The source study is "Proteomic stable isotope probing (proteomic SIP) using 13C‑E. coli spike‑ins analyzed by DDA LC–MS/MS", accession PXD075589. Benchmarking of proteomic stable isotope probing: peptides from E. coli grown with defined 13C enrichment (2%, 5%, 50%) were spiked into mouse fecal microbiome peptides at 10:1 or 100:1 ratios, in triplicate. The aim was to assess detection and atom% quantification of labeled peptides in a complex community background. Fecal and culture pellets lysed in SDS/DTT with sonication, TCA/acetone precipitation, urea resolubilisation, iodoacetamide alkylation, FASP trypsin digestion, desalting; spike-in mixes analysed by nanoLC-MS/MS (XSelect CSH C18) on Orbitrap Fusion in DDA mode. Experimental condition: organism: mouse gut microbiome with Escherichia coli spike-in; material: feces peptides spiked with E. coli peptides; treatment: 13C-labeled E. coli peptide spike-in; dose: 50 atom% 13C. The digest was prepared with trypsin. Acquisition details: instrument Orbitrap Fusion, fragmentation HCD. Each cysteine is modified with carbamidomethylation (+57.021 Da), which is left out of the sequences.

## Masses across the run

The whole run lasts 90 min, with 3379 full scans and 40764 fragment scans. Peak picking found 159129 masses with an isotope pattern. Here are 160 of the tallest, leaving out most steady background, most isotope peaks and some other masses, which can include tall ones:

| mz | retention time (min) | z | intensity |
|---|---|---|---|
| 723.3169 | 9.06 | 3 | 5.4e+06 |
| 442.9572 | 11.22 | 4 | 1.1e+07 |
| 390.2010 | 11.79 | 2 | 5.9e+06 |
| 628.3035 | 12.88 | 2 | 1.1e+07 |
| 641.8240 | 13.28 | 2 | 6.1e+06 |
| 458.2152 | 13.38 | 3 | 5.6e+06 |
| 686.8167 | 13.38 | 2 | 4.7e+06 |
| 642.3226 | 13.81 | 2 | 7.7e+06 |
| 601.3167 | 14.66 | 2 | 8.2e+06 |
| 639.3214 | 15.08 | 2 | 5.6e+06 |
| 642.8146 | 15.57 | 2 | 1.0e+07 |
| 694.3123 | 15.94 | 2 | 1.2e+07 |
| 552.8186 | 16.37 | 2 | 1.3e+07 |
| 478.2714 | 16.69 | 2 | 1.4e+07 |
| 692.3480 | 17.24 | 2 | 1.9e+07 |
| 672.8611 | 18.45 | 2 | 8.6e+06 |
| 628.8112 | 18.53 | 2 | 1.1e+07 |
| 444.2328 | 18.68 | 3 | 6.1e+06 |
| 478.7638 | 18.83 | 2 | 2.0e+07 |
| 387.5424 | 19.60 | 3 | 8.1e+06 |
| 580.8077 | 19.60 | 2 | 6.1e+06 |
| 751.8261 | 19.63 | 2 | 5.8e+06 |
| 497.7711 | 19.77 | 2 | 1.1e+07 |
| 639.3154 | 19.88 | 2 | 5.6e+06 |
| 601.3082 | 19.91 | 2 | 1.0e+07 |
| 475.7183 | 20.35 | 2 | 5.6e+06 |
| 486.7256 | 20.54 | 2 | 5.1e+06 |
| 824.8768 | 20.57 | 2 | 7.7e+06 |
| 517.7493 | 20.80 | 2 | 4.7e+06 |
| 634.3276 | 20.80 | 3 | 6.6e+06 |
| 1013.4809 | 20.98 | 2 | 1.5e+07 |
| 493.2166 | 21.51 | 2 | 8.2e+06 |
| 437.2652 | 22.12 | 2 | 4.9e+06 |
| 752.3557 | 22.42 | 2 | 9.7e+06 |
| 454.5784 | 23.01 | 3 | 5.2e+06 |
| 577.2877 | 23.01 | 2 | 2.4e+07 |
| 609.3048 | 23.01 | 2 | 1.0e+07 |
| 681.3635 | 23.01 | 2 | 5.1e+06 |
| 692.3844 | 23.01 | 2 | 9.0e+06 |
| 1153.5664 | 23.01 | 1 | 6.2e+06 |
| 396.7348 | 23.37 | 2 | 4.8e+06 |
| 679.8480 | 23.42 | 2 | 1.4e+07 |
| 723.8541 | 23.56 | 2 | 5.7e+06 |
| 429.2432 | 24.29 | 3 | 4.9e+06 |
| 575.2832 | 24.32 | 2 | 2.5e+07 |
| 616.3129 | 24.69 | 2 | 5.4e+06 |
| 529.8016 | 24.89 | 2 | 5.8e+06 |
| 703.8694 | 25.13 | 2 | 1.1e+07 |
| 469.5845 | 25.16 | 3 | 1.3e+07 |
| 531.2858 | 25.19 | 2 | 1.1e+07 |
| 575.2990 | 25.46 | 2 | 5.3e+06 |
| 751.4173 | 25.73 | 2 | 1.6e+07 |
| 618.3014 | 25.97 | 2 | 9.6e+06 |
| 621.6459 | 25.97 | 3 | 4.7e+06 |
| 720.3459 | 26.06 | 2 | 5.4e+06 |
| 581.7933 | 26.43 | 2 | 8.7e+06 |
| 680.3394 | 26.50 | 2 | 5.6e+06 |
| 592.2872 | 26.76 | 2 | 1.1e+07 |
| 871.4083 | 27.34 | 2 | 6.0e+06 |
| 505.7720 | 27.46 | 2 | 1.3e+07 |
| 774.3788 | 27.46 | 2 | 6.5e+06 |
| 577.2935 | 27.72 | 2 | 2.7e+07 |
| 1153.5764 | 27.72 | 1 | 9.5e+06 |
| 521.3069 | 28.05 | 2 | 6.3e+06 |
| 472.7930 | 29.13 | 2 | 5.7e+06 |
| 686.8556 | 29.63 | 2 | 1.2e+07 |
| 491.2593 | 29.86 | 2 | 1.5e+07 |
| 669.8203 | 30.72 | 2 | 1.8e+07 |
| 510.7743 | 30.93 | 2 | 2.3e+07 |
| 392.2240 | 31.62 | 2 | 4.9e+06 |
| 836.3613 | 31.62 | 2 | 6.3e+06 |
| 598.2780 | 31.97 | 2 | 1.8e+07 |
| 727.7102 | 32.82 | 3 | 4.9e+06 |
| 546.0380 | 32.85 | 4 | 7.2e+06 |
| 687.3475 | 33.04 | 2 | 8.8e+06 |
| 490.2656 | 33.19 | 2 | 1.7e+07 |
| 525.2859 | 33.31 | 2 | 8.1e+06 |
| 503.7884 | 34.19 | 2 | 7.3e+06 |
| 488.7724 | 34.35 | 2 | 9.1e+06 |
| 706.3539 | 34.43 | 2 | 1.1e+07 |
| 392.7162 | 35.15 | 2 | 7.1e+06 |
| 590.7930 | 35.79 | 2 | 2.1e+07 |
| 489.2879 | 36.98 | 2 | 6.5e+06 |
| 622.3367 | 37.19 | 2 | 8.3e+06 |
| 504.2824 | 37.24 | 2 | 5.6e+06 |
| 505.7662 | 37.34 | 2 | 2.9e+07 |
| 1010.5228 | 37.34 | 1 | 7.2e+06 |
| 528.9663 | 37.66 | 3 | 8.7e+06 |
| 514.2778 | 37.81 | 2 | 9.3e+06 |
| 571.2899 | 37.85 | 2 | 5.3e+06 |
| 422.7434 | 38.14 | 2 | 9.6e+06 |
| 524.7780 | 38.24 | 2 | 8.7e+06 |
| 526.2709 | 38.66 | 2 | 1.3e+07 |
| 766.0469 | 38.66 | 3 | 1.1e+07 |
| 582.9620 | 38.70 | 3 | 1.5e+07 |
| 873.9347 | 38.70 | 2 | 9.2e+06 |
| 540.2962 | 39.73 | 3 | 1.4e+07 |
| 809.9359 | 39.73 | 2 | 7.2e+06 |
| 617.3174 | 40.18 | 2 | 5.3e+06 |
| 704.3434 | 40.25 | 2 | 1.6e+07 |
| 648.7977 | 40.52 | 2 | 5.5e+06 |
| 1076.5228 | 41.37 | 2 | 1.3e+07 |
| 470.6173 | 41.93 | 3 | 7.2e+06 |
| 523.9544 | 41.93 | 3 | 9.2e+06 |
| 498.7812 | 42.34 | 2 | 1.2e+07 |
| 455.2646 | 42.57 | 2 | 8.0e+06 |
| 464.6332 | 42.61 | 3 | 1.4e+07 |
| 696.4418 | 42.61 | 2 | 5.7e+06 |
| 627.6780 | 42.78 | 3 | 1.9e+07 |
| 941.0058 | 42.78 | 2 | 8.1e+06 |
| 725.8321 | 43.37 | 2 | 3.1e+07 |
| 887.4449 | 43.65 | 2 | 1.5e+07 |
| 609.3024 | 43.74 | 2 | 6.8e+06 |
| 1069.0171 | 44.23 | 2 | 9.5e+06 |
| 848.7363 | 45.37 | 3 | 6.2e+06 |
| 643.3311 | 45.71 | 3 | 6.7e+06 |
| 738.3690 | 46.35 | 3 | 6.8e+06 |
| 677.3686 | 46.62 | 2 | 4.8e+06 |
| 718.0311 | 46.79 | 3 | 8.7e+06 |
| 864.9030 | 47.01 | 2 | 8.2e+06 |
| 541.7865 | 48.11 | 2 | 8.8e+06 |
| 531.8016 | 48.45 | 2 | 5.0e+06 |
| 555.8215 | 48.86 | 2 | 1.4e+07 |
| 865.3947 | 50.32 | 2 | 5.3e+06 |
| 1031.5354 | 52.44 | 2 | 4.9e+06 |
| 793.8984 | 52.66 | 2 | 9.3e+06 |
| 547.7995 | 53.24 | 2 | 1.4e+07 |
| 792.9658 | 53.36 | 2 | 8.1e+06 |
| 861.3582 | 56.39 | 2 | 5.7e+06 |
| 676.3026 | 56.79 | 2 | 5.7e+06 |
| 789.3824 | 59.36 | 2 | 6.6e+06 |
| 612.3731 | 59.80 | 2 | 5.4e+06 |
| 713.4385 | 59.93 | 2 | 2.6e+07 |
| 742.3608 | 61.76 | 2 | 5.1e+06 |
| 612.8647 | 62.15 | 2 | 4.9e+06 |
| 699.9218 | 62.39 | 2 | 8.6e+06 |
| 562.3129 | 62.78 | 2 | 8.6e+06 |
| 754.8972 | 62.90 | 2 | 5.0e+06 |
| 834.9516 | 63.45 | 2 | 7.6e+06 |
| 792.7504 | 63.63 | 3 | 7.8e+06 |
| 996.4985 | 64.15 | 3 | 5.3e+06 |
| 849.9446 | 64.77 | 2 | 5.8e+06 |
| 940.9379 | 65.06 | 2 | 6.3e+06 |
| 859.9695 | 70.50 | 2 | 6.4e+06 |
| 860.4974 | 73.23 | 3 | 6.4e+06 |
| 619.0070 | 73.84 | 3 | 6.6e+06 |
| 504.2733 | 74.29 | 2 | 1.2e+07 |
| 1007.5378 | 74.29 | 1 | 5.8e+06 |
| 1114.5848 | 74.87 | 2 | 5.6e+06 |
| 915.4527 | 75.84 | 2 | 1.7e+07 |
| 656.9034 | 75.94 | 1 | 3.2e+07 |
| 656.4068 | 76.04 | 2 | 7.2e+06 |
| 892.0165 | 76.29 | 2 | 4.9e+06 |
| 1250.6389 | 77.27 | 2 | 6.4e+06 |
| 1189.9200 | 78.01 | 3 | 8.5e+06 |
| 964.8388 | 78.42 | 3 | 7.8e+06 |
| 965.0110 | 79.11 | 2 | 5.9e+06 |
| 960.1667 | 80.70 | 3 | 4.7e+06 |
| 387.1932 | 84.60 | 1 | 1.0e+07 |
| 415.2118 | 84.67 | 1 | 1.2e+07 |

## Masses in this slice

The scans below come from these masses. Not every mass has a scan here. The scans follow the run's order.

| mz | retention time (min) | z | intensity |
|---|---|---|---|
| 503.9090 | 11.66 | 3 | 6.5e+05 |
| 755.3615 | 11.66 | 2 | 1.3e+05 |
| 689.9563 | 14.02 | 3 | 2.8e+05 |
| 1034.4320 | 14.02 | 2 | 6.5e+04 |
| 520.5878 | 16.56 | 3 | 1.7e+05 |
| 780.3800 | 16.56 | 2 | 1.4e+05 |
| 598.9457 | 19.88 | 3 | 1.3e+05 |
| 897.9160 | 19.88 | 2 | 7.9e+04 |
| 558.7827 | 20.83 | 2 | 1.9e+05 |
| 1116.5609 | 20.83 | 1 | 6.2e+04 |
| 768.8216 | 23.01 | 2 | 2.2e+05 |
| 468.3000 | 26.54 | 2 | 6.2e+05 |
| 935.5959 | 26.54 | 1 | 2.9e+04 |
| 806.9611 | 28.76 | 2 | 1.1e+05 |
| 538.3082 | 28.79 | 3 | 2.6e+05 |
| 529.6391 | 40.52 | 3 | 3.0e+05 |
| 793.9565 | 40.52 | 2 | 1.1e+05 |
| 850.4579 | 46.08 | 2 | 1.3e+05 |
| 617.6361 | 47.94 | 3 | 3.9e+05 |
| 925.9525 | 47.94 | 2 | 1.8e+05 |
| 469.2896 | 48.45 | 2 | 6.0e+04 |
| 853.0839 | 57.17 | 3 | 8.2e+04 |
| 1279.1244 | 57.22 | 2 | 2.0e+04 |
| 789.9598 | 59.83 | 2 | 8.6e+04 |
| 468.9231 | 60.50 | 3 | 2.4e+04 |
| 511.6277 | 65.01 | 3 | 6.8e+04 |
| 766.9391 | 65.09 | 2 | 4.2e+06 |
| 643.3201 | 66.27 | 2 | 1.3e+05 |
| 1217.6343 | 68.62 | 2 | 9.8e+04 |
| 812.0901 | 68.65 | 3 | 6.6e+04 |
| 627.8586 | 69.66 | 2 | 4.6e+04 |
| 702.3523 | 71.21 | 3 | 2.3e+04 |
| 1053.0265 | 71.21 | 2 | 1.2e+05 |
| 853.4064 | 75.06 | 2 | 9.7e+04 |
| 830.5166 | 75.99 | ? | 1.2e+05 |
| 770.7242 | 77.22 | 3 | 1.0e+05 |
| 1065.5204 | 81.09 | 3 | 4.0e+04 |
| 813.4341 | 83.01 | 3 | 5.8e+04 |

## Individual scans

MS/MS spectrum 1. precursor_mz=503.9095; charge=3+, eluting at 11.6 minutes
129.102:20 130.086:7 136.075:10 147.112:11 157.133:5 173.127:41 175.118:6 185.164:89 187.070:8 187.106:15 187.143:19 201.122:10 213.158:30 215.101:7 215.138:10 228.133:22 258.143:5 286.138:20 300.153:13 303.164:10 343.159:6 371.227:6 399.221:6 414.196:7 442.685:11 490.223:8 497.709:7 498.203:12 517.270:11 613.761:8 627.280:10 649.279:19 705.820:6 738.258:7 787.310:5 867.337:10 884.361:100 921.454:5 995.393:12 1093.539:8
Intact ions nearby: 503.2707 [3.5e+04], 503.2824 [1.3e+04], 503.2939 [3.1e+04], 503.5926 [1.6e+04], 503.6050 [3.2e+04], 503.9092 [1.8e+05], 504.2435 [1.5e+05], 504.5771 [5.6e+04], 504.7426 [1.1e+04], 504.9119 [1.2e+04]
Proposed peptide: VLADVQPCHNNDK, probability 99%
Assigned peaks:
- 884.361: y(7)+
- 185.164: a(2)+
- 213.158: b(2)+
- 228.133: internal VQ
- 129.102: y(1)-H2O+
- 286.138: internal ADV
- 649.279: y(11)++
- 187.106: internal DV-CO
- 300.153: internal LAD
- 995.393: y(8)-NH3+
- 498.203: y(8)-NH3++
- 442.685: y(7)++
- 147.112: y(1)+
- 867.337: y(7)-NH3+
- 627.280: y(5)+
- 490.223: y(4)+
- 187.070: internal AD
- 613.761: y(10)++
- 130.086: y(1)-NH3+
- 497.709: y(8)-H2O++
- 215.101: internal DV
- 738.258: internal PCHNND
- 414.196: internal ADVQ
- 343.159: internal DVQ
- 371.227: a(4)+
- 399.221: b(4)+
- 705.820: y(12)++
- 787.310: y(6)+

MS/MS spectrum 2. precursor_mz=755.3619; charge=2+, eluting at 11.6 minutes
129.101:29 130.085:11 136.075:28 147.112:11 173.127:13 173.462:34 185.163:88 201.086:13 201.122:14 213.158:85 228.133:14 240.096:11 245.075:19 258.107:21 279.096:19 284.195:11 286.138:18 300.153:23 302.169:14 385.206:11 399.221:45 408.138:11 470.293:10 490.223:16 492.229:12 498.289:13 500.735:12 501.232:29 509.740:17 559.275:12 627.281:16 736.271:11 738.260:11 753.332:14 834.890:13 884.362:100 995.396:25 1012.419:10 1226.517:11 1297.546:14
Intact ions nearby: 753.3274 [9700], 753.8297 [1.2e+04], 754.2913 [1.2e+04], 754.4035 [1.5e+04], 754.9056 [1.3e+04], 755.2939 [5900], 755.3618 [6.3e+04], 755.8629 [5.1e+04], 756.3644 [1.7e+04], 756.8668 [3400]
The same neutral mass as scan 1, in a different charge state and at about the same time. The peaks in common include that scan's b(2)+, b(4)+, y(1)+, y(4)+, y(5)+ and y(7)+.
Proposed peptide: VLADVQPCHNNDK, probability 99%
Assigned peaks:
- 884.362: y(7)+
- 185.163: a(2)+
- 213.158: b(2)+
- 399.221: b(4)+
- 129.101: y(1)-H2O+
- 995.396: y(8)-NH3+
- 300.153: internal LAD
- 286.138: internal ADV
- 490.223: y(4)+
- 627.281: y(5)+
- 228.133: internal VQ
- 1297.546: y(11)+
- 498.289: b(5)+
- 738.260: internal PCHNND
- 130.085: y(1)-NH3+
- 147.112: y(1)+
- 284.195: b(3)+
- 1226.517: y(10)+
- 470.293: a(5)+
- 1012.419: y(8)+

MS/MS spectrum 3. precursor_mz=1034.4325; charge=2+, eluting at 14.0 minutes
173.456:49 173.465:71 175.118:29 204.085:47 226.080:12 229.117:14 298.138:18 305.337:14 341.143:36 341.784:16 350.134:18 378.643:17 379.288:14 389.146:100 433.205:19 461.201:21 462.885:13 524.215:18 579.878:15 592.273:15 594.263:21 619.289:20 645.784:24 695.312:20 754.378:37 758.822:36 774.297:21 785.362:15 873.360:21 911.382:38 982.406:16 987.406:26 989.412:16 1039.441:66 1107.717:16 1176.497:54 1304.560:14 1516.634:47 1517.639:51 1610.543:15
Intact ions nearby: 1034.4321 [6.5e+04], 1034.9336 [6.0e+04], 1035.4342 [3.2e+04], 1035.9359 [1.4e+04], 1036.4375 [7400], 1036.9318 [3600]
Proposed peptide: IDCYPDQHGASETSCTAR, probability 99%
Assigned peaks:
- 389.146: b(3)+
- 1039.441: y(10)+
- 1176.497: y(11)+
- 1517.639: y(14)+ iso1
- 1516.634: y(14)+
- 911.382: y(8)+
- 341.143: internal PDQ
- 758.822: y(14)++
- 175.118: y(1)+
- 594.263: y(5)+
- 695.312: y(6)+
- 229.117: b(2)+
- 1304.560: y(12)+

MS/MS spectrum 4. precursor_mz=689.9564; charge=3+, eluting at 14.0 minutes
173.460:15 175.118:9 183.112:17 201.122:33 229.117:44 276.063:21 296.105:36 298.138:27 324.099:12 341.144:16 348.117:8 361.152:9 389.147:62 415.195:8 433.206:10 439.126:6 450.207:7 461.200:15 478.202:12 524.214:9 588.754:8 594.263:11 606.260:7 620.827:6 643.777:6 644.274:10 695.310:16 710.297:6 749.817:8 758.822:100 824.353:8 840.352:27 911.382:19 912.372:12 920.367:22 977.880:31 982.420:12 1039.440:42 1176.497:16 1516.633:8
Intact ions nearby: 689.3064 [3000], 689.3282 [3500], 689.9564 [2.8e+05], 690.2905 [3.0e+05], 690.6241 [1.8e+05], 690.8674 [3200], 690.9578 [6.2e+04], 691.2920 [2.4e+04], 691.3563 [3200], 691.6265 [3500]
The same neutral mass as scan 3, in a different charge state and at about the same time. Recurring here: scan 3's y(1)+, y(5)+, y(6)+, y(8)+, y(10)+, y(11)+, y(14)+ and y(14)++.
Proposed peptide: IDCYPDQHGASETSCTAR, probability 99%
Assigned peaks:
- 758.822: y(14)++
- 389.147: b(3)+
- 229.117: b(2)+
- 1039.440: y(10)+
- 296.105: internal CY-CO
- 201.122: a(2)+
- 977.880: y(17)++
- 840.352: y(15)++
- 920.367: y(16)++
- 276.063: internal DC
- 911.382: y(8)+
- 1176.497: y(11)+
- 695.310: y(6)+
- 341.144: internal PDQ
- 324.099: internal CY
- 982.420: y(9)+
- 478.202: internal PDQH
- 594.263: y(5)+
- 644.274: y(12)-NH3++
- 361.152: a(3)+
- 175.118: y(1)+
- 588.754: y(11)++
- 749.817: y(14)-H2O++
- 824.353: y(7)+
- 1516.633: y(14)+
- 606.260: internal PDQHGA
- 439.126: internal DCY
- 710.297: y(13)++
- 643.777: y(12)-H2O++

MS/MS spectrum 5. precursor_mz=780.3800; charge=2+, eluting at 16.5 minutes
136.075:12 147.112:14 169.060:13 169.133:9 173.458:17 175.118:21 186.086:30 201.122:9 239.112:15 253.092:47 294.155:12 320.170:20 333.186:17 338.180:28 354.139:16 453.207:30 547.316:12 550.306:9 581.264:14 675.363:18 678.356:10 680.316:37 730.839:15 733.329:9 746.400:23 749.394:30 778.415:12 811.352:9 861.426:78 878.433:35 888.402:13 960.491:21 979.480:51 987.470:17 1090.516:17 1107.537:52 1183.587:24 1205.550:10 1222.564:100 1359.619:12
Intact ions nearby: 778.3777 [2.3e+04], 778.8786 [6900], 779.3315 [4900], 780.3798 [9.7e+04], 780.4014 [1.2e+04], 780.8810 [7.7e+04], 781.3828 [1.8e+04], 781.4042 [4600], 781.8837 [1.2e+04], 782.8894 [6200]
Proposed peptide: VTHDQTEAMTLGTR, probability 99%
Assigned peaks:
- 1222.564: y(11)+
- 1107.537: y(10)+
- 979.480: y(9)+
- 253.092: internal HD
- 680.316: y(12)++
- 878.433: y(8)+
- 453.207: b(4)+
- 749.394: y(7)+
- 338.180: b(3)+
- 175.118: y(1)+
- 320.170: b(3)-H2O+
- 333.186: y(3)+
- 1090.516: y(10)-NH3+
- 354.139: internal THD
- 730.839: y(13)++
- 239.112: internal TH
- 581.264: b(5)+
- 1359.619: y(12)+
- 547.316: y(5)+
- 678.356: y(6)+
- 811.352: b(7)+
- 201.122: b(2)+

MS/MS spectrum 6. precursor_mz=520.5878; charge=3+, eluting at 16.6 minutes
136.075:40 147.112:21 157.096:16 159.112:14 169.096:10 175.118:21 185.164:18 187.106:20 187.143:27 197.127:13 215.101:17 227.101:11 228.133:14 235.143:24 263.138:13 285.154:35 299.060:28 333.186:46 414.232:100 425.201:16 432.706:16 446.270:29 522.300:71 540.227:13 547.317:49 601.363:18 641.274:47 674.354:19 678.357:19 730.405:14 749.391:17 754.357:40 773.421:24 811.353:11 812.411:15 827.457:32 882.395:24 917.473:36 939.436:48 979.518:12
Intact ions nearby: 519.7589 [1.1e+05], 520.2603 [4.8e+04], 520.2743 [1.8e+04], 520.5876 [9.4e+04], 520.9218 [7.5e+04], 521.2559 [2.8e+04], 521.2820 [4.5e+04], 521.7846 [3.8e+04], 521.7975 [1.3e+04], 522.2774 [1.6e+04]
Same neutral mass as scan 5, at another charge and at about the same time. Shared peaks include scan 5's b(7)+, y(1)+, y(3)+, y(5)+, y(6)+ and y(7)+.
Proposed peptide: VTHDQTEAMTLGTR, probability 90%
Assigned peaks:
- 547.317: y(5)+
- 333.186: y(3)+
- 446.270: y(4)+
- 882.395: b(8)+
- 175.118: y(1)+
- 678.357: y(6)+
- 749.391: y(7)+
- 811.353: b(7)+

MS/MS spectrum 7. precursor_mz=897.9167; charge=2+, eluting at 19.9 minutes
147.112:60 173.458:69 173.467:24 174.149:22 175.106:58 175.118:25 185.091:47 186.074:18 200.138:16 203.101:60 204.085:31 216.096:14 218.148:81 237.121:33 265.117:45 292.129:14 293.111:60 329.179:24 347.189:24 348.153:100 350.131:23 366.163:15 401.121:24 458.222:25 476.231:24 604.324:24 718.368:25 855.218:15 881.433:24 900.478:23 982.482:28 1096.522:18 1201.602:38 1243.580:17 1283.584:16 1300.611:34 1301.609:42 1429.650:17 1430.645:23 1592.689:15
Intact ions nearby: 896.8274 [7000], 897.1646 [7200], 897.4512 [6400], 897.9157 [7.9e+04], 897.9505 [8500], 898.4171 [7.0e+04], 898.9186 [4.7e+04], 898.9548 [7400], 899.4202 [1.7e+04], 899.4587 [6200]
Proposed peptide: TTYEGFNTYNKEEAK, probability 99%
Assigned peaks:
- 348.153: b(3)-H2O+
- 218.148: y(2)+
- 293.111: internal YE
- 203.101: b(2)+
- 147.112: y(1)+
- 175.106: a(2)+
- 185.091: b(2)-H2O+
- 265.117: internal TY
- 1301.609: y(11)+ iso1
- 1300.611: y(11)+
- 237.121: internal TY-CO
- 982.482: y(8)+
- 718.368: y(6)+
- 458.222: y(4)-H2O+
- 604.324: y(5)+
- 476.231: y(4)+
- 347.189: y(3)+
- 329.179: y(3)-H2O+
- 881.433: y(7)+
- 1430.645: y(12)+ iso1
- 350.131: internal YEG
- 1096.522: y(9)+
- 1243.580: y(10)+
- 1429.650: y(12)+
- 200.138: y(2)-H2O+
- 1283.584: y(11)-NH3+
- 366.163: b(3)+
- 216.096: internal NT

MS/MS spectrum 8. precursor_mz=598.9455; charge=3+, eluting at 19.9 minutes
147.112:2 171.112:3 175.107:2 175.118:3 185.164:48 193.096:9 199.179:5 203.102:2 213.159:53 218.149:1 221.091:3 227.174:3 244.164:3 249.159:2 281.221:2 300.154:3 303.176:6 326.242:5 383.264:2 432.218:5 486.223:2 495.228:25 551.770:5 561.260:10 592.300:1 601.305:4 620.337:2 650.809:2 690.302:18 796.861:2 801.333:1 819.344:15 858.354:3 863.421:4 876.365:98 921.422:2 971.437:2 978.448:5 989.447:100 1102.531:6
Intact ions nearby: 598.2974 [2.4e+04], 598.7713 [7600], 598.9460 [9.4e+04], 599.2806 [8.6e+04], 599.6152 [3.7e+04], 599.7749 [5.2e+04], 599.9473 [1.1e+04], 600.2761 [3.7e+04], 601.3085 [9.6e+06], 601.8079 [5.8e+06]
The same neutral mass as scan 7, in a different charge state and at about the same time. The peaks in common include that scan's b(2)+, y(1)+ and y(2)+.
Proposed peptide: TTYEGFNTYNKEEAK, probability 90%
Assigned peaks:
- 432.218: y(7)-H2O++
- 863.421: y(7)-H2O+
- 796.861: y(13)++
- 175.107: a(2)+
- 147.112: y(1)+
- 203.102: b(2)+
- 650.809: y(11)++
- 218.149: y(2)+

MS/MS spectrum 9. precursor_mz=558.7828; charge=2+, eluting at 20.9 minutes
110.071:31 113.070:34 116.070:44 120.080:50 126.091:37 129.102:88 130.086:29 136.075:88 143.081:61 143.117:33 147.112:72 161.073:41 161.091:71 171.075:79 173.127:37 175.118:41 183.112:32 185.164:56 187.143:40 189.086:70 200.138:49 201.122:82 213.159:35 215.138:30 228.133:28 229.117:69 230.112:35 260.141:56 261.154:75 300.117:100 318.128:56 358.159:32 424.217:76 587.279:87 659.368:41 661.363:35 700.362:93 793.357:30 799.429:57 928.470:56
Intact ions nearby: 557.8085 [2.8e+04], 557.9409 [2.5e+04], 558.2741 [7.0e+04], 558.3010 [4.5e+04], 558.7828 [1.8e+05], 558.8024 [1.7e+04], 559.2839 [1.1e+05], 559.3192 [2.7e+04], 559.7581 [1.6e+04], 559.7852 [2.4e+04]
Proposed peptide: STEVLYYNK, probability 99%
Assigned peaks:
- 300.117: b(3)-H2O+
- 700.362: y(5)+
- 136.075: imm Y
- 129.102: y(1)-H2O+
- 587.279: y(4)+
- 201.122: internal EV-CO
- 171.075: b(2)-H2O+
- 424.217: y(3)+
- 261.154: y(2)+
- 147.112: y(1)+
- 161.091: a(2)+
- 189.086: b(2)+
- 229.117: internal EV
- 799.429: y(6)+
- 318.128: b(3)+
- 185.164: internal VL-CO
- 928.470: y(7)+
- 213.159: internal VL
- 130.086: y(1)-NH3+

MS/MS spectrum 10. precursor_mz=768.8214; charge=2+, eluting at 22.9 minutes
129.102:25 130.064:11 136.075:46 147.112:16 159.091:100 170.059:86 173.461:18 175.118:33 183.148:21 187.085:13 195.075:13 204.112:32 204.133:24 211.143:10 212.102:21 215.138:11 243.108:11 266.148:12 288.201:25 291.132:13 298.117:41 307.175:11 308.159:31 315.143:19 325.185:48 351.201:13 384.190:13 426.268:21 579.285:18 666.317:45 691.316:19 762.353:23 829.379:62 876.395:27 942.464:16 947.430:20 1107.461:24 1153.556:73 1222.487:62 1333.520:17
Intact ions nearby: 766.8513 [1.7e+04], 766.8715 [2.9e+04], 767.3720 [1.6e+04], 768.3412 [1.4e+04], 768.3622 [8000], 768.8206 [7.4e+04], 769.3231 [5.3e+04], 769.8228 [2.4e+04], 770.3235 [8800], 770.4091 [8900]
Proposed peptide: WQDCANACNEIR, probability 99%
Assigned peaks:
- 159.091: imm W
- 1222.487: y(10)+
- 298.117: b(2)-NH3+
- 175.118: y(1)+
- 876.395: y(7)+
- 288.201: y(2)+
- 1107.461: y(9)+
- 762.353: y(6)+
- 947.430: y(8)+
- 315.143: b(2)+
- 691.316: y(5)+
- 1333.520: y(11)-NH3+

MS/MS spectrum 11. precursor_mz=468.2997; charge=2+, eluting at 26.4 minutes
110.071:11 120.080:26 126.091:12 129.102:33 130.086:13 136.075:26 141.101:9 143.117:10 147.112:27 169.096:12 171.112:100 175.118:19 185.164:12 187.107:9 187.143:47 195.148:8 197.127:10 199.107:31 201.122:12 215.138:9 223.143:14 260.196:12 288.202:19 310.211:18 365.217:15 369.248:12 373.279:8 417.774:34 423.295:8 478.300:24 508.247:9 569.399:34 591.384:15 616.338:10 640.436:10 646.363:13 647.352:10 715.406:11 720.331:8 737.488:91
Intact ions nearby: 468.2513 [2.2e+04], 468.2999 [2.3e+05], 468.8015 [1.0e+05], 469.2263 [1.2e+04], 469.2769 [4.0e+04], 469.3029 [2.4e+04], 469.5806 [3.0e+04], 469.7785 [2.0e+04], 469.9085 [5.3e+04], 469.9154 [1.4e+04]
Proposed peptide: TPPAPVLIK, probability 99%
Assigned peaks:
- 171.112: a(2)+
- 737.488: y(7)+
- 417.774: y(8)++
- 569.399: y(5)+
- 129.102: y(1)-H2O+
- 199.107: b(2)+
- 147.112: y(1)+
- 478.300: internal PAPVL
- 310.211: internal PVL
- 365.217: internal PAPV
- 591.384: internal PAPVLI
- 130.086: y(1)-NH3+
- 169.096: internal PA
- 369.248: y(7)++
- 260.196: y(2)+
- 197.127: internal PV
- 640.436: y(6)+
- 141.101: internal PA-CO
- 423.295: internal PVLI
- 373.279: y(3)+

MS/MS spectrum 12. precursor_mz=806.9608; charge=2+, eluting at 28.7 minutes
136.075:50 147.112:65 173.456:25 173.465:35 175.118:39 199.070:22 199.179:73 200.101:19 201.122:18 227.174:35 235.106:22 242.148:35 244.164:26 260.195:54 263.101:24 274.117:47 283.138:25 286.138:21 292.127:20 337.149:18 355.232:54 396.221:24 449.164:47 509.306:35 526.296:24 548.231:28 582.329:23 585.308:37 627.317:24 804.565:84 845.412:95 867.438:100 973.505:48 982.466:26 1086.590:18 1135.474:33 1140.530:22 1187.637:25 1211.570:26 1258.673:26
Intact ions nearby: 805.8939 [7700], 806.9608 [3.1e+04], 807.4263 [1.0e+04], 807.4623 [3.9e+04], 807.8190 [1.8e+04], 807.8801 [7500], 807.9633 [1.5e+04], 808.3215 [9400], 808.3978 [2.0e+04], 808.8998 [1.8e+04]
Proposed peptide: LIQATIKPCEQALK, probability 99%
Assigned peaks:
- 845.412: y(7)+
- 199.179: a(2)+
- 147.112: y(1)+
- 260.195: y(2)+
- 355.232: b(3)+
- 973.505: y(8)+
- 509.306: b(5)-H2O+
- 227.174: b(2)+
- 1258.673: y(11)+
- 1187.637: y(10)+
- 1086.590: y(9)+

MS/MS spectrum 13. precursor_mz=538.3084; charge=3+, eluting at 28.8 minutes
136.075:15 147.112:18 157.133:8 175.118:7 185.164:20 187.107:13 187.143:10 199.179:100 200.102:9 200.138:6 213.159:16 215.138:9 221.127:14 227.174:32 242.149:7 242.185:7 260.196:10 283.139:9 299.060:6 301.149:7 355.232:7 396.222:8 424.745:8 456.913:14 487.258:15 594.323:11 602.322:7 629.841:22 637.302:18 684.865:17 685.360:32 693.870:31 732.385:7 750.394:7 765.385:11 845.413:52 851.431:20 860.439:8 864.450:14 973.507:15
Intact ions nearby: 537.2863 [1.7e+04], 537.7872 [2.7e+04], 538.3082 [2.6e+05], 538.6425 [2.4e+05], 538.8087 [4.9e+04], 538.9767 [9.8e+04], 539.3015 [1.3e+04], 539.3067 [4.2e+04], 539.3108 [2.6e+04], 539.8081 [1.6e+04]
Same neutral mass as scan 12, in a different charge state and at about the same time. Shared peaks include scan 12's b(2)+, b(3)+, y(1)+, y(2)+, y(7)+ and y(8)+.
Proposed peptide: LIQATIKPCEQALK, probability 99%
Assigned peaks:
- 199.179: a(2)+
- 845.413: y(7)+
- 685.360: y(12)-NH3++
- 227.174: b(2)+
- 693.870: y(12)++
- 629.841: y(11)++
- 147.112: y(1)+
- 684.865: y(12)-H2O++
- 973.507: y(8)+
- 487.258: y(8)++
- 594.323: y(10)++
- 187.143: internal TI-CO
- 260.196: y(2)+
- 215.138: internal TI
- 200.102: internal QA
- 283.139: internal QAT-H2O
- 242.149: internal IQ
- 355.232: b(3)+
- 301.149: internal QAT
- 242.185: y(2)-H2O+

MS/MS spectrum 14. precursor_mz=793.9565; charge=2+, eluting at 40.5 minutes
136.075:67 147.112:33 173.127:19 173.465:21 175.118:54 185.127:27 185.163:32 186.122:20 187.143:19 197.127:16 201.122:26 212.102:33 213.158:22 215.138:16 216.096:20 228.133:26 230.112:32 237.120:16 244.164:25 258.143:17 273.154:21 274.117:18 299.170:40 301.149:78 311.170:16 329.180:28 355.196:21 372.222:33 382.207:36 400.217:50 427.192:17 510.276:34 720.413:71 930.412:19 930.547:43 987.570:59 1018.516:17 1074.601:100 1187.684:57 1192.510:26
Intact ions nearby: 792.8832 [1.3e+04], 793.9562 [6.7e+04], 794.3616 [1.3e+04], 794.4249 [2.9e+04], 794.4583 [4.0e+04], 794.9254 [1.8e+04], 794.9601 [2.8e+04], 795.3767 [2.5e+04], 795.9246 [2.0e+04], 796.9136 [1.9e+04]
Proposed peptide: ATGAVISGPIPLPTHR, probability 99%
Assigned peaks:
- 1074.601: y(10)+
- 301.149: b(4)+
- 720.413: y(6)+
- 987.570: y(9)+
- 1187.684: y(11)+
- 175.118: y(1)+
- 400.217: b(5)+
- 930.547: y(8)+
- 382.207: b(5)-H2O+
- 510.276: y(4)+
- 372.222: a(5)+
- 212.102: b(3)-H2O+
- 185.163: internal VI-CO
- 230.112: b(3)+
- 329.180: internal TGAV
- 228.133: internal GAV
- 201.122: internal IS
- 213.158: internal VI
- 273.154: a(4)+
- 355.196: internal ISGP
- 173.127: internal IS-CO
- 258.143: internal ISG

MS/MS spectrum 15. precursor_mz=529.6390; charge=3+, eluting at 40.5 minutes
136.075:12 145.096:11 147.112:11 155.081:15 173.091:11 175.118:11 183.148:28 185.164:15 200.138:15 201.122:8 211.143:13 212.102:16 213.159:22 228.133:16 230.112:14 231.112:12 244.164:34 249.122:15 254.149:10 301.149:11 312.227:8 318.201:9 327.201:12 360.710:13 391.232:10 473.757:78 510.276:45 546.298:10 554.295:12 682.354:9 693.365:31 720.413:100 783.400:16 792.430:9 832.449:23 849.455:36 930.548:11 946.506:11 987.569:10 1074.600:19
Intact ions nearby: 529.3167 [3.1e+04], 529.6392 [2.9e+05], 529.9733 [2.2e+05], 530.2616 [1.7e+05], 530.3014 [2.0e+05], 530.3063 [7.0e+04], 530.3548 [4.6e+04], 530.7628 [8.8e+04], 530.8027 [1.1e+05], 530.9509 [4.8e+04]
Same neutral mass as scan 14, in a different charge state and at about the same time. Recurring here: scan 14's b(3)+, b(4)+, y(1)+, y(4)+, y(6)+, y(8)+, y(9)+ and y(10)+.
Proposed peptide: ATGAVISGPIPLPTHR, probability 99%
Assigned peaks:
- 720.413: y(6)+
- 510.276: y(4)+
- 1074.600: y(10)+
- 228.133: internal GAV
- 212.102: b(3)-H2O+
- 155.081: b(2)-H2O+
- 230.112: b(3)+
- 360.710: y(6)++
- 301.149: b(4)+
- 175.118: y(1)+
- 930.548: y(8)+
- 145.096: a(2)+
- 173.091: b(2)+
- 546.298: internal PLPTH
- 987.569: y(9)+

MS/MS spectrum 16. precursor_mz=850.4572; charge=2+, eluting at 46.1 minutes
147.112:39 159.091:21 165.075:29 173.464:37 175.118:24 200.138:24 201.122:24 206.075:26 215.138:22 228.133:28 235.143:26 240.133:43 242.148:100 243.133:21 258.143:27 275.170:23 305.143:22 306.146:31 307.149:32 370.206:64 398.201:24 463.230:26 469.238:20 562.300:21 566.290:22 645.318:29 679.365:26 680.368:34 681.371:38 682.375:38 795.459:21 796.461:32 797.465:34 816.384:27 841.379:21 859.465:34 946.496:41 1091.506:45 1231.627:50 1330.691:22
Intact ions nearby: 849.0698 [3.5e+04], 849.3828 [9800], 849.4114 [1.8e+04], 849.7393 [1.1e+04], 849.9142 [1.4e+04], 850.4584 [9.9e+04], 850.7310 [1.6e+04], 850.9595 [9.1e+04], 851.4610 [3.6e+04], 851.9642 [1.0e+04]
Proposed peptide: IQQVGDISPTVVAGGMK, probability 99%
Assigned peaks:
- 242.148: b(2)+
- 370.206: b(3)+
- 1231.627: y(13)+
- 946.496: y(10)+
- 147.112: y(1)+
- 859.465: y(9)+
- 228.133: internal VAG
- 463.230: y(5)+
- 1330.691: y(14)+
- 562.300: y(6)+

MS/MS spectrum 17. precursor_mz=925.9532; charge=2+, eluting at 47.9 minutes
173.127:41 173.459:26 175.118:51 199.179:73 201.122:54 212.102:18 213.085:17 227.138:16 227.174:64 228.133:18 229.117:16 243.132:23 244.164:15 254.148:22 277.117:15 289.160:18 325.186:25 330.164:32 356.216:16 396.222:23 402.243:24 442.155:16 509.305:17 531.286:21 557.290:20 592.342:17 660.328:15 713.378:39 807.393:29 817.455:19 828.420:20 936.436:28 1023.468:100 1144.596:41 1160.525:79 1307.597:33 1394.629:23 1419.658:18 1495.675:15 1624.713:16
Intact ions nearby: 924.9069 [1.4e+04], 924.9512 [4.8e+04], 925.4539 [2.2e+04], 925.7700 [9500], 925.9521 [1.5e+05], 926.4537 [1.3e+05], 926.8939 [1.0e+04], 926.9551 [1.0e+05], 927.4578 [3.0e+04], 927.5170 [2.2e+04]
Proposed peptide: ILETSFHSEFEEINR, probability 99%
Assigned peaks:
- 1023.468: y(8)+
- 1160.525: y(9)+
- 199.179: a(2)+
- 227.174: b(2)+
- 175.118: y(1)+
- 1307.597: y(10)+
- 807.393: y(6)+
- 936.436: y(7)+
- 402.243: y(3)+
- 243.132: internal LE
- 1394.629: y(11)+
- 531.286: y(4)+
- 828.420: b(7)+
- 289.160: y(2)+
- 228.133: internal IN
- 356.216: b(3)+
- 1624.713: y(13)+
- 660.328: y(5)+
- 1495.675: y(12)+
- 277.117: internal EF

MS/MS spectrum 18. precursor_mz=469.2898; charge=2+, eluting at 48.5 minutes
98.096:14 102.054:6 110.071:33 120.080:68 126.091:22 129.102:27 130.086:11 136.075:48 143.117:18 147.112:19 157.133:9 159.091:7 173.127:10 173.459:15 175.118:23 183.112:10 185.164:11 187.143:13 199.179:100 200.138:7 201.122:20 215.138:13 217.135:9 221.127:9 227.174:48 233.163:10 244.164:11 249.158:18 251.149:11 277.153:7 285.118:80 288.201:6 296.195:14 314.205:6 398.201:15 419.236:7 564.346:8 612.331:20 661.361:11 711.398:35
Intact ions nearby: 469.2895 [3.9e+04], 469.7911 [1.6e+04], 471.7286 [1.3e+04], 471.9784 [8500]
Proposed peptide: ILVTLLHE, probability 95%
Assigned peaks:
- 199.179: a(2)+
- 285.118: y(2)+
- 227.174: b(2)+
- 711.398: y(6)+
- 110.071: imm H
- 612.331: y(5)+
- 398.201: y(3)+
- 296.195: internal LVT-H2O
- 102.054: imm E
- 314.205: internal LVT

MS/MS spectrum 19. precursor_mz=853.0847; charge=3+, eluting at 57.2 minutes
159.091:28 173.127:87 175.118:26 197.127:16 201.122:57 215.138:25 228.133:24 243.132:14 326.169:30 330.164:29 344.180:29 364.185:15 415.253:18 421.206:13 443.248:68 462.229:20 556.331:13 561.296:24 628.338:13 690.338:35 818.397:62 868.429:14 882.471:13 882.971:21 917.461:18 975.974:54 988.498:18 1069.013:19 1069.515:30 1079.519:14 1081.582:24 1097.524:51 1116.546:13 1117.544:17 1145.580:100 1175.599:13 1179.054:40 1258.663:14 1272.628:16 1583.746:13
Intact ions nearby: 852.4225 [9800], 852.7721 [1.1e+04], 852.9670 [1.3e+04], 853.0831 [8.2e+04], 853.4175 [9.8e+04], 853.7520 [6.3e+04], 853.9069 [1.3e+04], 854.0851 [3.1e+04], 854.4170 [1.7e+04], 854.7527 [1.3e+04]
Proposed peptide: SLYGWSQTRPTYEAVQEVTGER, probability 99%
Assigned peaks:
- 173.127: a(2)+
- 818.397: y(7)+
- 201.122: b(2)+
- 975.974: y(17)++
- 1097.524: y(19)++
- 1179.054: y(20)++
- 690.338: y(6)+
- 1069.515: y(18)++ iso1
- 330.164: internal EVT
- 159.091: imm W
- 175.118: y(1)+
- 228.133: internal VQ
- 561.296: y(5)+
- 462.229: y(4)+
- 1069.013: y(18)++
- 917.461: y(8)+
- 988.498: y(9)+
- 1117.544: y(10)+
- 364.185: b(3)+
- 868.429: y(15)++
- 1079.519: b(9)+
- 421.206: b(4)+

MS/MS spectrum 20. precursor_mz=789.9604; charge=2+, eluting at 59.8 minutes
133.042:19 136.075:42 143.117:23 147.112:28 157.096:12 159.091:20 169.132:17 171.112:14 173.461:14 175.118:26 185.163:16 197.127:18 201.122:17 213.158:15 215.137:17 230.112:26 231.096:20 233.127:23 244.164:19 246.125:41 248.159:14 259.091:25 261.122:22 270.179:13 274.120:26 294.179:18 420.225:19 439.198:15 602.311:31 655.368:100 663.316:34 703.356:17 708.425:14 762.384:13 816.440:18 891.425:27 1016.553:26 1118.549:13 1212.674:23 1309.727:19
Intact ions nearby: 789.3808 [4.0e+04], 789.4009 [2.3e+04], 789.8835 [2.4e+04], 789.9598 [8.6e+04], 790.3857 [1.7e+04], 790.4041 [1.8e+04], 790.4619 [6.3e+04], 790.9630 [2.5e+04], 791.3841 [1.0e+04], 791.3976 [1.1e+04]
Proposed peptide: GVLPPVSILTPEQTK, probability 99%
Assigned peaks:
- 655.368: y(12)++
- 602.311: y(5)+
- 147.112: y(1)+
- 1016.553: y(9)+
- 1212.674: y(11)+
- 1309.727: y(12)+
- 816.440: y(7)+
- 294.179: internal PPV
- 703.356: y(6)+
- 248.159: y(2)+
- 270.179: b(3)+
- 157.096: b(2)+

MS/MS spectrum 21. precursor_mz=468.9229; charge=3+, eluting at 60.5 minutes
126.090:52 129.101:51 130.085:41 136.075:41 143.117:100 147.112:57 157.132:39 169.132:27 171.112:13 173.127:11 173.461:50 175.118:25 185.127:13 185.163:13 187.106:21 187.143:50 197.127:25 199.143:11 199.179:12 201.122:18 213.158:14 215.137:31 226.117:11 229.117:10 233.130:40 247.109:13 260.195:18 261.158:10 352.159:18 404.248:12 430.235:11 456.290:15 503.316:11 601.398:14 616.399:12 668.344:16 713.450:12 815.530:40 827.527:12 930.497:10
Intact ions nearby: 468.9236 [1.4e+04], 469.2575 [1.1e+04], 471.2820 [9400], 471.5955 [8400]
Proposed peptide: M[Oxidation]LTLDLSHAFLK, probability 90%
Assigned peaks:
- 147.112: y(1)+
- 129.101: y(1)-H2O+
- 130.085: y(1)-NH3+
- 233.130: a(2)+
- 197.127: b(2)-CH4SO+
- 260.195: y(2)+
- 930.497: y(8)+

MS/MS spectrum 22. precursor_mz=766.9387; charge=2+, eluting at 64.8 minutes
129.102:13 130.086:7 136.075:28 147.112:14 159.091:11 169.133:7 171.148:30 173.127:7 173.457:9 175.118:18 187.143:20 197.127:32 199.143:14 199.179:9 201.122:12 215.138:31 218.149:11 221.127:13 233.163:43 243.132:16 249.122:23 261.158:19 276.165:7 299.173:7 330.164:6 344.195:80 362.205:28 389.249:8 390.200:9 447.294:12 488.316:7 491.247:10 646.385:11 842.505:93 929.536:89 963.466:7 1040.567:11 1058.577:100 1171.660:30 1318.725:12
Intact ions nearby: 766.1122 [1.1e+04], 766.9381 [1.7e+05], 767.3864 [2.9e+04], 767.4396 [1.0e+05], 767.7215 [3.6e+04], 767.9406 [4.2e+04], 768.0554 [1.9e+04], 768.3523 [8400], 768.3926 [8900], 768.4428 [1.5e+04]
Proposed peptide: ITFIESPVSAVITR, probability 99%
Assigned peaks:
- 1058.577: y(10)+
- 842.505: y(8)+
- 929.536: y(9)+
- 344.195: b(3)-H2O+
- 233.163: internal FI-CO
- 197.127: b(2)-H2O+
- 215.138: b(2)+
- 1171.660: y(11)+
- 362.205: b(3)+
- 249.122: internal TF
- 187.143: a(2)+
- 261.158: internal FI
- 175.118: y(1)+
- 243.132: internal IE
- 221.127: internal TF-CO
- 1318.725: y(12)+
- 646.385: y(6)+
- 1040.567: y(10)-H2O+
- 491.247: internal TFIE
- 390.200: internal FIE
- 389.249: y(3)+
- 276.165: y(2)+
- 488.316: y(4)+
- 330.164: internal IES

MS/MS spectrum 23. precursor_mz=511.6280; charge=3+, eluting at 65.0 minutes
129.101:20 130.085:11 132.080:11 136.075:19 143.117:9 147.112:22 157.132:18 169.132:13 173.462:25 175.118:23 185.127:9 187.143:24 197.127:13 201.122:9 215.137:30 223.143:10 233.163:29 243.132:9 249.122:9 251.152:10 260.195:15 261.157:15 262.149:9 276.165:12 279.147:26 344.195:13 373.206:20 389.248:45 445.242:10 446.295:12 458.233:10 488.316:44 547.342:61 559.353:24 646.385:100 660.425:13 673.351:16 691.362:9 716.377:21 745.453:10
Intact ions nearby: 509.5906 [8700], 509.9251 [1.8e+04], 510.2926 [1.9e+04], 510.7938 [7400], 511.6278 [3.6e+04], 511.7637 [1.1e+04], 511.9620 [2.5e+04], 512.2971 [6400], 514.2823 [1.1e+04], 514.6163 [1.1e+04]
The same neutral mass as scan 22, in a different charge state and at about the same time. Shared peaks include scan 22's b(2)+, y(1)+, y(2)+, y(3)+, y(4)+ and y(6)+.
Proposed peptide: ITFIESPVSAVITR, probability 99%
Assigned peaks:
- 646.385: y(6)+
- 389.248: y(3)+
- 488.316: y(4)+
- 215.137: b(2)+
- 233.163: internal FI-CO
- 187.143: a(2)+
- 559.353: y(5)+
- 175.118: y(1)+
- 673.351: b(6)-H2O+
- 261.157: internal FI
- 344.195: b(3)-H2O+
- 197.127: b(2)-H2O+
- 276.165: y(2)+
- 745.453: y(7)+
- 691.362: b(6)+
- 243.132: internal IE
- 249.122: internal TF

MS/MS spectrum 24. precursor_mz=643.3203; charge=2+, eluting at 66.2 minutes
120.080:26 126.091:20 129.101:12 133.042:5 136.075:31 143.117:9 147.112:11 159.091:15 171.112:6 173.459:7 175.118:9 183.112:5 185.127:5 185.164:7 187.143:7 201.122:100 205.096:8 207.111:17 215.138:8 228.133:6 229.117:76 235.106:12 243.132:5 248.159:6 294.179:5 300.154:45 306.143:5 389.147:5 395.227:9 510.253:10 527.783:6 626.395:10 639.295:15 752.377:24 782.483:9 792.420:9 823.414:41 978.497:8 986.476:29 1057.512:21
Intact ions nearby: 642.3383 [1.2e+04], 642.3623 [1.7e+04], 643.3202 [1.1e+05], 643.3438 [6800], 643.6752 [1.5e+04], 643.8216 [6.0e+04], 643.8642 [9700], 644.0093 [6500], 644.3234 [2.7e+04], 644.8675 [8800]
Proposed peptide: DLAYAIEDFTK, probability 99%
Assigned peaks:
- 201.122: a(2)+
- 229.117: b(2)+
- 300.154: b(3)+
- 823.414: y(7)+
- 136.075: imm Y
- 986.476: y(8)+
- 120.080: imm F
- 752.377: y(6)+
- 1057.512: y(9)+
- 207.111: internal AY-CO
- 639.295: y(5)+
- 129.101: y(1)-H2O+
- 235.106: internal AY
- 147.112: y(1)+
- 510.253: y(4)+
- 395.227: y(3)+
- 215.138: internal IE-CO
- 248.159: y(2)+
- 185.127: internal LA
- 243.132: internal IE
- 306.143: internal AYA

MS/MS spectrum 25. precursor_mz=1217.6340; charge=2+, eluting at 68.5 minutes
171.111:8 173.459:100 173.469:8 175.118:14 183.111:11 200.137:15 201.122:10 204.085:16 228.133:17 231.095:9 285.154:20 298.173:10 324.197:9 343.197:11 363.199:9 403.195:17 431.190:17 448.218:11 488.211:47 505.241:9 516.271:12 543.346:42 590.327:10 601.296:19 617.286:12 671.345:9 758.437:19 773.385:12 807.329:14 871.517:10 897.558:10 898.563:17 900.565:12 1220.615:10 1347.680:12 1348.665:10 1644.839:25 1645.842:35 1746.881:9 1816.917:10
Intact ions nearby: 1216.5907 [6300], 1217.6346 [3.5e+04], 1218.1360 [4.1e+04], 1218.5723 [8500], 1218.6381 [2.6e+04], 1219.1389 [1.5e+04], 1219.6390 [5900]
Proposed peptide: QVGYGIATPSIEDMTLSQPTVVK, probability 90%
Assigned peaks:
- 488.211: b(5)-NH3+
- 543.346: y(5)+
- 1645.842: y(15)+ iso1
- 1644.839: y(15)+
- 285.154: b(3)+
- 601.296: b(6)-NH3+
- 758.437: y(7)+
- 228.133: b(2)+
- 431.190: b(4)-NH3+
- 200.137: a(2)+
- 1347.680: y(12)+
- 773.385: b(8)-NH3+
- 343.197: internal GIAT
- 448.218: b(4)+
- 183.111: internal SI-H2O
- 298.173: internal PSI
- 1816.917: y(17)+
- 871.517: y(8)+
- 201.122: internal SI
- 671.345: b(7)-H2O+
- 505.241: b(5)+
- 171.111: internal GI

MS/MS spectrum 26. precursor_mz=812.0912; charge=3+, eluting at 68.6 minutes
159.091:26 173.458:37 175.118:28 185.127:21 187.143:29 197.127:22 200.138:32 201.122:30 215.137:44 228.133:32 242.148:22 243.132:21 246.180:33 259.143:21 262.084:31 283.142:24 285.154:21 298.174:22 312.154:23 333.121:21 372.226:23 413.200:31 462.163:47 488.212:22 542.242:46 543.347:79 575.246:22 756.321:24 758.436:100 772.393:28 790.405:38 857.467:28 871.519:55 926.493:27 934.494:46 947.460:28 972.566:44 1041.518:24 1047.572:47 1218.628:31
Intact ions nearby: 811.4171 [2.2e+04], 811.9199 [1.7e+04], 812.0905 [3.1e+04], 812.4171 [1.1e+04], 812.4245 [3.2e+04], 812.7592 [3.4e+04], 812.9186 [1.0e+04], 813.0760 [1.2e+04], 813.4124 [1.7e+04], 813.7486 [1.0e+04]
Same neutral mass as scan 25, in a different charge state and at about the same time. Recurring here: that scan's b(2)+, b(3)+, y(5)+, y(7)+ and y(8)+.
Proposed peptide: QVGYGIATPSIEDMTLSQPTVVK, probability 90%
Assigned peaks:
- 758.436: y(7)+
- 543.347: y(5)+
- 871.519: y(8)+
- 542.242: internal PSIED
- 972.566: y(9)+
- 215.137: y(4)-NH3++
- 790.405: b(8)+
- 246.180: y(2)+
- 228.133: b(2)+
- 200.138: a(2)+
- 1218.628: y(11)+
- 201.122: internal SI
- 772.393: b(8)-H2O+
- 298.174: internal PSI
- 242.148: internal GIA
- 488.212: b(5)-NH3+
- 243.132: internal IE
- 285.154: b(3)+
- 185.127: internal IA

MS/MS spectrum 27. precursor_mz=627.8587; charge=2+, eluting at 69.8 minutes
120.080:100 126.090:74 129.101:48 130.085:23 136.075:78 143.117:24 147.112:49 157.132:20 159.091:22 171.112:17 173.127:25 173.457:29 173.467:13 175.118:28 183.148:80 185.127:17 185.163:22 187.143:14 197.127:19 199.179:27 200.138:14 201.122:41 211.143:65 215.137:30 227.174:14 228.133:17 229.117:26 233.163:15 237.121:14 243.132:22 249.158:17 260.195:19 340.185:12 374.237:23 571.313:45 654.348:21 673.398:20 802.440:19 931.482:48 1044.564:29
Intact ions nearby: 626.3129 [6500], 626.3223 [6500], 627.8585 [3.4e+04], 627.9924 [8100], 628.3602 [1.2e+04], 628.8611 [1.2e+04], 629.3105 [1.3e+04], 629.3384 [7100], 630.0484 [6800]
Proposed peptide: LPLEEWINIK, probability 99%
Assigned peaks:
- 183.148: a(2)+
- 211.143: b(2)+
- 147.112: y(1)+
- 931.482: y(7)+
- 129.101: y(1)-H2O+
- 571.313: y(9)++
- 1044.564: y(8)+
- 374.237: y(3)+
- 130.085: y(1)-NH3+
- 159.091: imm W
- 673.398: y(5)+
- 802.440: y(6)+
- 260.195: y(2)+
- 340.185: internal PLE

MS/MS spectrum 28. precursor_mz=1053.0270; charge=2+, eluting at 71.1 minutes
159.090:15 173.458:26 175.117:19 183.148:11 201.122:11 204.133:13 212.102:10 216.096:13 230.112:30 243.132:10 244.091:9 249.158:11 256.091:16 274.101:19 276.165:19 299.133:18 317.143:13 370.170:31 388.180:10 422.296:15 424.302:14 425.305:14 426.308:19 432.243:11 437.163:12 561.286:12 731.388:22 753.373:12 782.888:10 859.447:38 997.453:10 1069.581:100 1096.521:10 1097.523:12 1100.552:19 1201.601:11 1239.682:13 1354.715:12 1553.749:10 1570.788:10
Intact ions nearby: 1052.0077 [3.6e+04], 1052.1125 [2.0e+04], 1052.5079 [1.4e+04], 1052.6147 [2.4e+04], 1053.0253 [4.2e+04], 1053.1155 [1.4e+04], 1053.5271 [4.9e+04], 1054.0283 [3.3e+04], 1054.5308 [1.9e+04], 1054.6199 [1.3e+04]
Proposed peptide: TQSAFSEDGLPIGAGLEDLGK, probability 99%
Assigned peaks:
- 1069.581: y(11)+
- 859.447: y(9)+
- 370.170: b(4)-H2O+
- 230.112: b(2)+
- 731.388: y(7)+
- 299.133: b(3)-H2O+
- 1239.682: y(13)+
- 204.133: y(2)+
- 317.143: b(3)+
- 216.096: internal QS
- 1354.715: y(14)+
- 561.286: y(5)+
- 432.243: y(4)+
- 1570.788: y(16)+
- 388.180: b(4)+
- 212.102: b(2)-H2O+
- 243.132: internal LE
- 1553.749: y(16)-NH3+

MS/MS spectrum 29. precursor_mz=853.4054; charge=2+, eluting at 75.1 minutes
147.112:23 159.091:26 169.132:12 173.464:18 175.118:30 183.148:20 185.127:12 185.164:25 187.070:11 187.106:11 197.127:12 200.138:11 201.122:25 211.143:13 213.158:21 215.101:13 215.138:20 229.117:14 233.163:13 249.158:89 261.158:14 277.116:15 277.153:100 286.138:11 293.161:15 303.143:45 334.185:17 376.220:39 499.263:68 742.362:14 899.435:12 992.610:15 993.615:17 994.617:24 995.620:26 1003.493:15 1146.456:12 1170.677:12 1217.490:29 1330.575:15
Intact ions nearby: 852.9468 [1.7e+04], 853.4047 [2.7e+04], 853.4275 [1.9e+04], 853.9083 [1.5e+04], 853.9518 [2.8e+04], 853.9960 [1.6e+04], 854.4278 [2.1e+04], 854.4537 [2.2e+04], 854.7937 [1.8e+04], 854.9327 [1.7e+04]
Proposed peptide: YIVIACEDGWPVHF, probability 99%
Assigned peaks:
- 277.153: b(2)+
- 249.158: a(2)+
- 499.263: y(4)+
- 303.143: y(2)+
- 376.220: b(3)+
- 1217.490: y(10)+
- 159.091: imm W
- 185.164: internal IV-CO
- 213.158: internal IV
- 334.185: internal PVH
- 1330.575: y(11)+
- 742.362: y(6)+
- 169.132: internal PV-CO
- 185.127: internal IA
- 197.127: internal PV
- 1146.456: y(9)+

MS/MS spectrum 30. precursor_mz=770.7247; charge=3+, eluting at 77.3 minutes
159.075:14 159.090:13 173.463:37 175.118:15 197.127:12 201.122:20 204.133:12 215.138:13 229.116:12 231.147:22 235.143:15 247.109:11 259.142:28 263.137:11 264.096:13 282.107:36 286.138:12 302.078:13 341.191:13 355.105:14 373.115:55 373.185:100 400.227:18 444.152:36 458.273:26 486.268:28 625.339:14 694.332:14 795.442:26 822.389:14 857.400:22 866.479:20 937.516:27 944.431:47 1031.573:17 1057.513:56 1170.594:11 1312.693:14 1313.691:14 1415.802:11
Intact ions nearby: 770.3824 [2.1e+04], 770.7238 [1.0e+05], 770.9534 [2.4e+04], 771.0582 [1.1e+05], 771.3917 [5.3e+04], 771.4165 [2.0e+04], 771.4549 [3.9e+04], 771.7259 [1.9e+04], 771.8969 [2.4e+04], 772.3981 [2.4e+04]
Proposed peptide: LPDDVLQAAVDYSVQYMPQR isolated at M+2, probability 45%
Assigned peaks:
- 400.227: y(3)+
- 175.118: y(1)+
- 694.332: y(5)+
- 822.389: y(6)+

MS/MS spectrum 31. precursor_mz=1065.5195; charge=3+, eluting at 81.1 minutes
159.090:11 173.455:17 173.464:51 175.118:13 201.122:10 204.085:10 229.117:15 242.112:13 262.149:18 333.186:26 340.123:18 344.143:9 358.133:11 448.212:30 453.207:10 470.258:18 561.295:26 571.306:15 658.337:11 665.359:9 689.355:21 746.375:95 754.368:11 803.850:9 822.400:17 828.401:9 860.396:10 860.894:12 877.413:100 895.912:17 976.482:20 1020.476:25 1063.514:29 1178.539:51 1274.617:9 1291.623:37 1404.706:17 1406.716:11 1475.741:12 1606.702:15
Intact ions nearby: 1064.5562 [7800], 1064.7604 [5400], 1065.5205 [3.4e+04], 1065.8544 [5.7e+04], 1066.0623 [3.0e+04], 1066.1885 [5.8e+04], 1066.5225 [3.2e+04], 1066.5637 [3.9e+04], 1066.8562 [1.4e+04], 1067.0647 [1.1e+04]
Proposed peptide: ATSPLTSSTSDSQDLDLAILDSVMGQLDASR, probability 99%
Assigned peaks:
- 877.413: y(8)+
- 746.375: y(7)+
- 1178.539: y(11)+
- 1291.623: y(12)+
- 448.212: y(4)+
- 1063.514: y(10)+
- 561.295: y(5)+
- 333.186: y(3)+
- 689.355: y(6)+
- 976.482: y(9)+
- 262.149: y(2)+
- 470.258: b(5)+
- 1404.706: y(13)+
- 571.306: b(6)+
- 1606.702: b(16)+
- 229.117: internal DL
- 242.112: b(3)-H2O+
- 175.118: y(1)+
- 1475.741: y(14)+
- 658.337: b(7)+
- 860.396: y(8)-NH3+
- 201.122: internal DL-CO
- 344.143: internal DLD
- 828.401: b(9)-H2O+

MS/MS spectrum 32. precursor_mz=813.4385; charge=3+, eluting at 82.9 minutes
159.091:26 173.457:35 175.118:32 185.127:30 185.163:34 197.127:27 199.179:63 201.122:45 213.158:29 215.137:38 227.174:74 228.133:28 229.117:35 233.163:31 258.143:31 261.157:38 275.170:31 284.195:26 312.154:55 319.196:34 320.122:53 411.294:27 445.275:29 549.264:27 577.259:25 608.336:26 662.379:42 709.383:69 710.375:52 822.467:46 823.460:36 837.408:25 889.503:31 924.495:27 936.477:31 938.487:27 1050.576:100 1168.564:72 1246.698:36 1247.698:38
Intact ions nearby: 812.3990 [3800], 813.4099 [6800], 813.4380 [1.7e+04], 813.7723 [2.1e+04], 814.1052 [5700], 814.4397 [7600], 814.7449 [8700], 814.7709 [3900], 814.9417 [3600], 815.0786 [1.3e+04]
Proposed peptide: SGFDGIFLVAANPVDILTYAVQK, probability 90%
Assigned peaks:
- 1050.576: y(9)+
- 709.383: y(6)+
- 312.154: internal PVD
- 320.122: internal GFD
- 822.467: y(7)+
- 1247.698: y(11)+ iso1
- 1246.698: y(11)+
- 258.143: y(2)-NH3+
- 936.477: b(9)+
- 275.170: y(2)+
- 445.275: y(4)+
- 549.264: a(6)+
- 284.195: internal LVA
- 608.336: y(5)+
- 837.408: b(8)+
- 577.259: b(6)+

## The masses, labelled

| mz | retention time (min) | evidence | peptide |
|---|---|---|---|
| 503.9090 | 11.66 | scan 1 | VLADVQPCHNNDK |
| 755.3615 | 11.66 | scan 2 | VLADVQPCHNNDK |
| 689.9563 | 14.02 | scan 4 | IDCYPDQHGASETSCTAR |
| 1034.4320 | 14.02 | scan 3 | IDCYPDQHGASETSCTAR |
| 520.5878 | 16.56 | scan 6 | VTHDQTEAMTLGTR |
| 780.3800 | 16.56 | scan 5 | VTHDQTEAMTLGTR |
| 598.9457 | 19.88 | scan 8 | TTYEGFNTYNKEEAK |
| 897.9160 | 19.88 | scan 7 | TTYEGFNTYNKEEAK |
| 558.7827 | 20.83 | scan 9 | STEVLYYNK |
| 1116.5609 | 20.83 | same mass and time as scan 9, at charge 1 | STEVLYYNK |
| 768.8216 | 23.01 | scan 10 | WQDCANACNEIR |
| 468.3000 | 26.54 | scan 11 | TPPAPVLIK |
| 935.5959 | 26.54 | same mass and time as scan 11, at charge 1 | TPPAPVLIK |
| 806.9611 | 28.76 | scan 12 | LIQATIKPCEQALK |
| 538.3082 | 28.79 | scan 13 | LIQATIKPCEQALK |
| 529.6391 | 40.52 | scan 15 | ATGAVISGPIPLPTHR |
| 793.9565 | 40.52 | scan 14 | ATGAVISGPIPLPTHR |
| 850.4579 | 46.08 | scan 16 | IQQVGDISPTVVAGGMK |
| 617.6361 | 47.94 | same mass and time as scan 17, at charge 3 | ILETSFHSEFEEINR |
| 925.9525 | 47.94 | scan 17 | ILETSFHSEFEEINR |
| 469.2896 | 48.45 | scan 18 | ILVTLLHE |
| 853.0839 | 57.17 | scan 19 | SLYGWSQTRPTYEAVQEVTGER |
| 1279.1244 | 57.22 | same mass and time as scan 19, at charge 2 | SLYGWSQTRPTYEAVQEVTGER |
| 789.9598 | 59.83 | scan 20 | GVLPPVSILTPEQTK |
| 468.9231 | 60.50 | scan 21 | M[Oxidation]LTLDLSHAFLK |
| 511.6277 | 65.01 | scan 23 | ITFIESPVSAVITR |
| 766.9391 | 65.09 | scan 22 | ITFIESPVSAVITR |
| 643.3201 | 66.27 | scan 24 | DLAYAIEDFTK |
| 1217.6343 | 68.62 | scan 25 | QVGYGIATPSIEDMTLSQPTVVK |
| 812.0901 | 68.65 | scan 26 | QVGYGIATPSIEDMTLSQPTVVK |
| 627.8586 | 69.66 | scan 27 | LPLEEWINIK |
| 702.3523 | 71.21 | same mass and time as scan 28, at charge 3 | TQSAFSEDGLPIGAGLEDLGK |
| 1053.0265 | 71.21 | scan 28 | TQSAFSEDGLPIGAGLEDLGK |
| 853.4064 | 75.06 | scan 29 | YIVIACEDGWPVHF |
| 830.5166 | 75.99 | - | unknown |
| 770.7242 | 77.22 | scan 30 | LPDDVLQAAVDYSVQYMPQR isolated at M+2 (only a guess) |
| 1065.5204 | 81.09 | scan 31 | ATSPLTSSTSDSQDLDLAILDSVMGQLDASR |
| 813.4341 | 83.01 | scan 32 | SGFDGIFLVAANPVDILTYAVQK |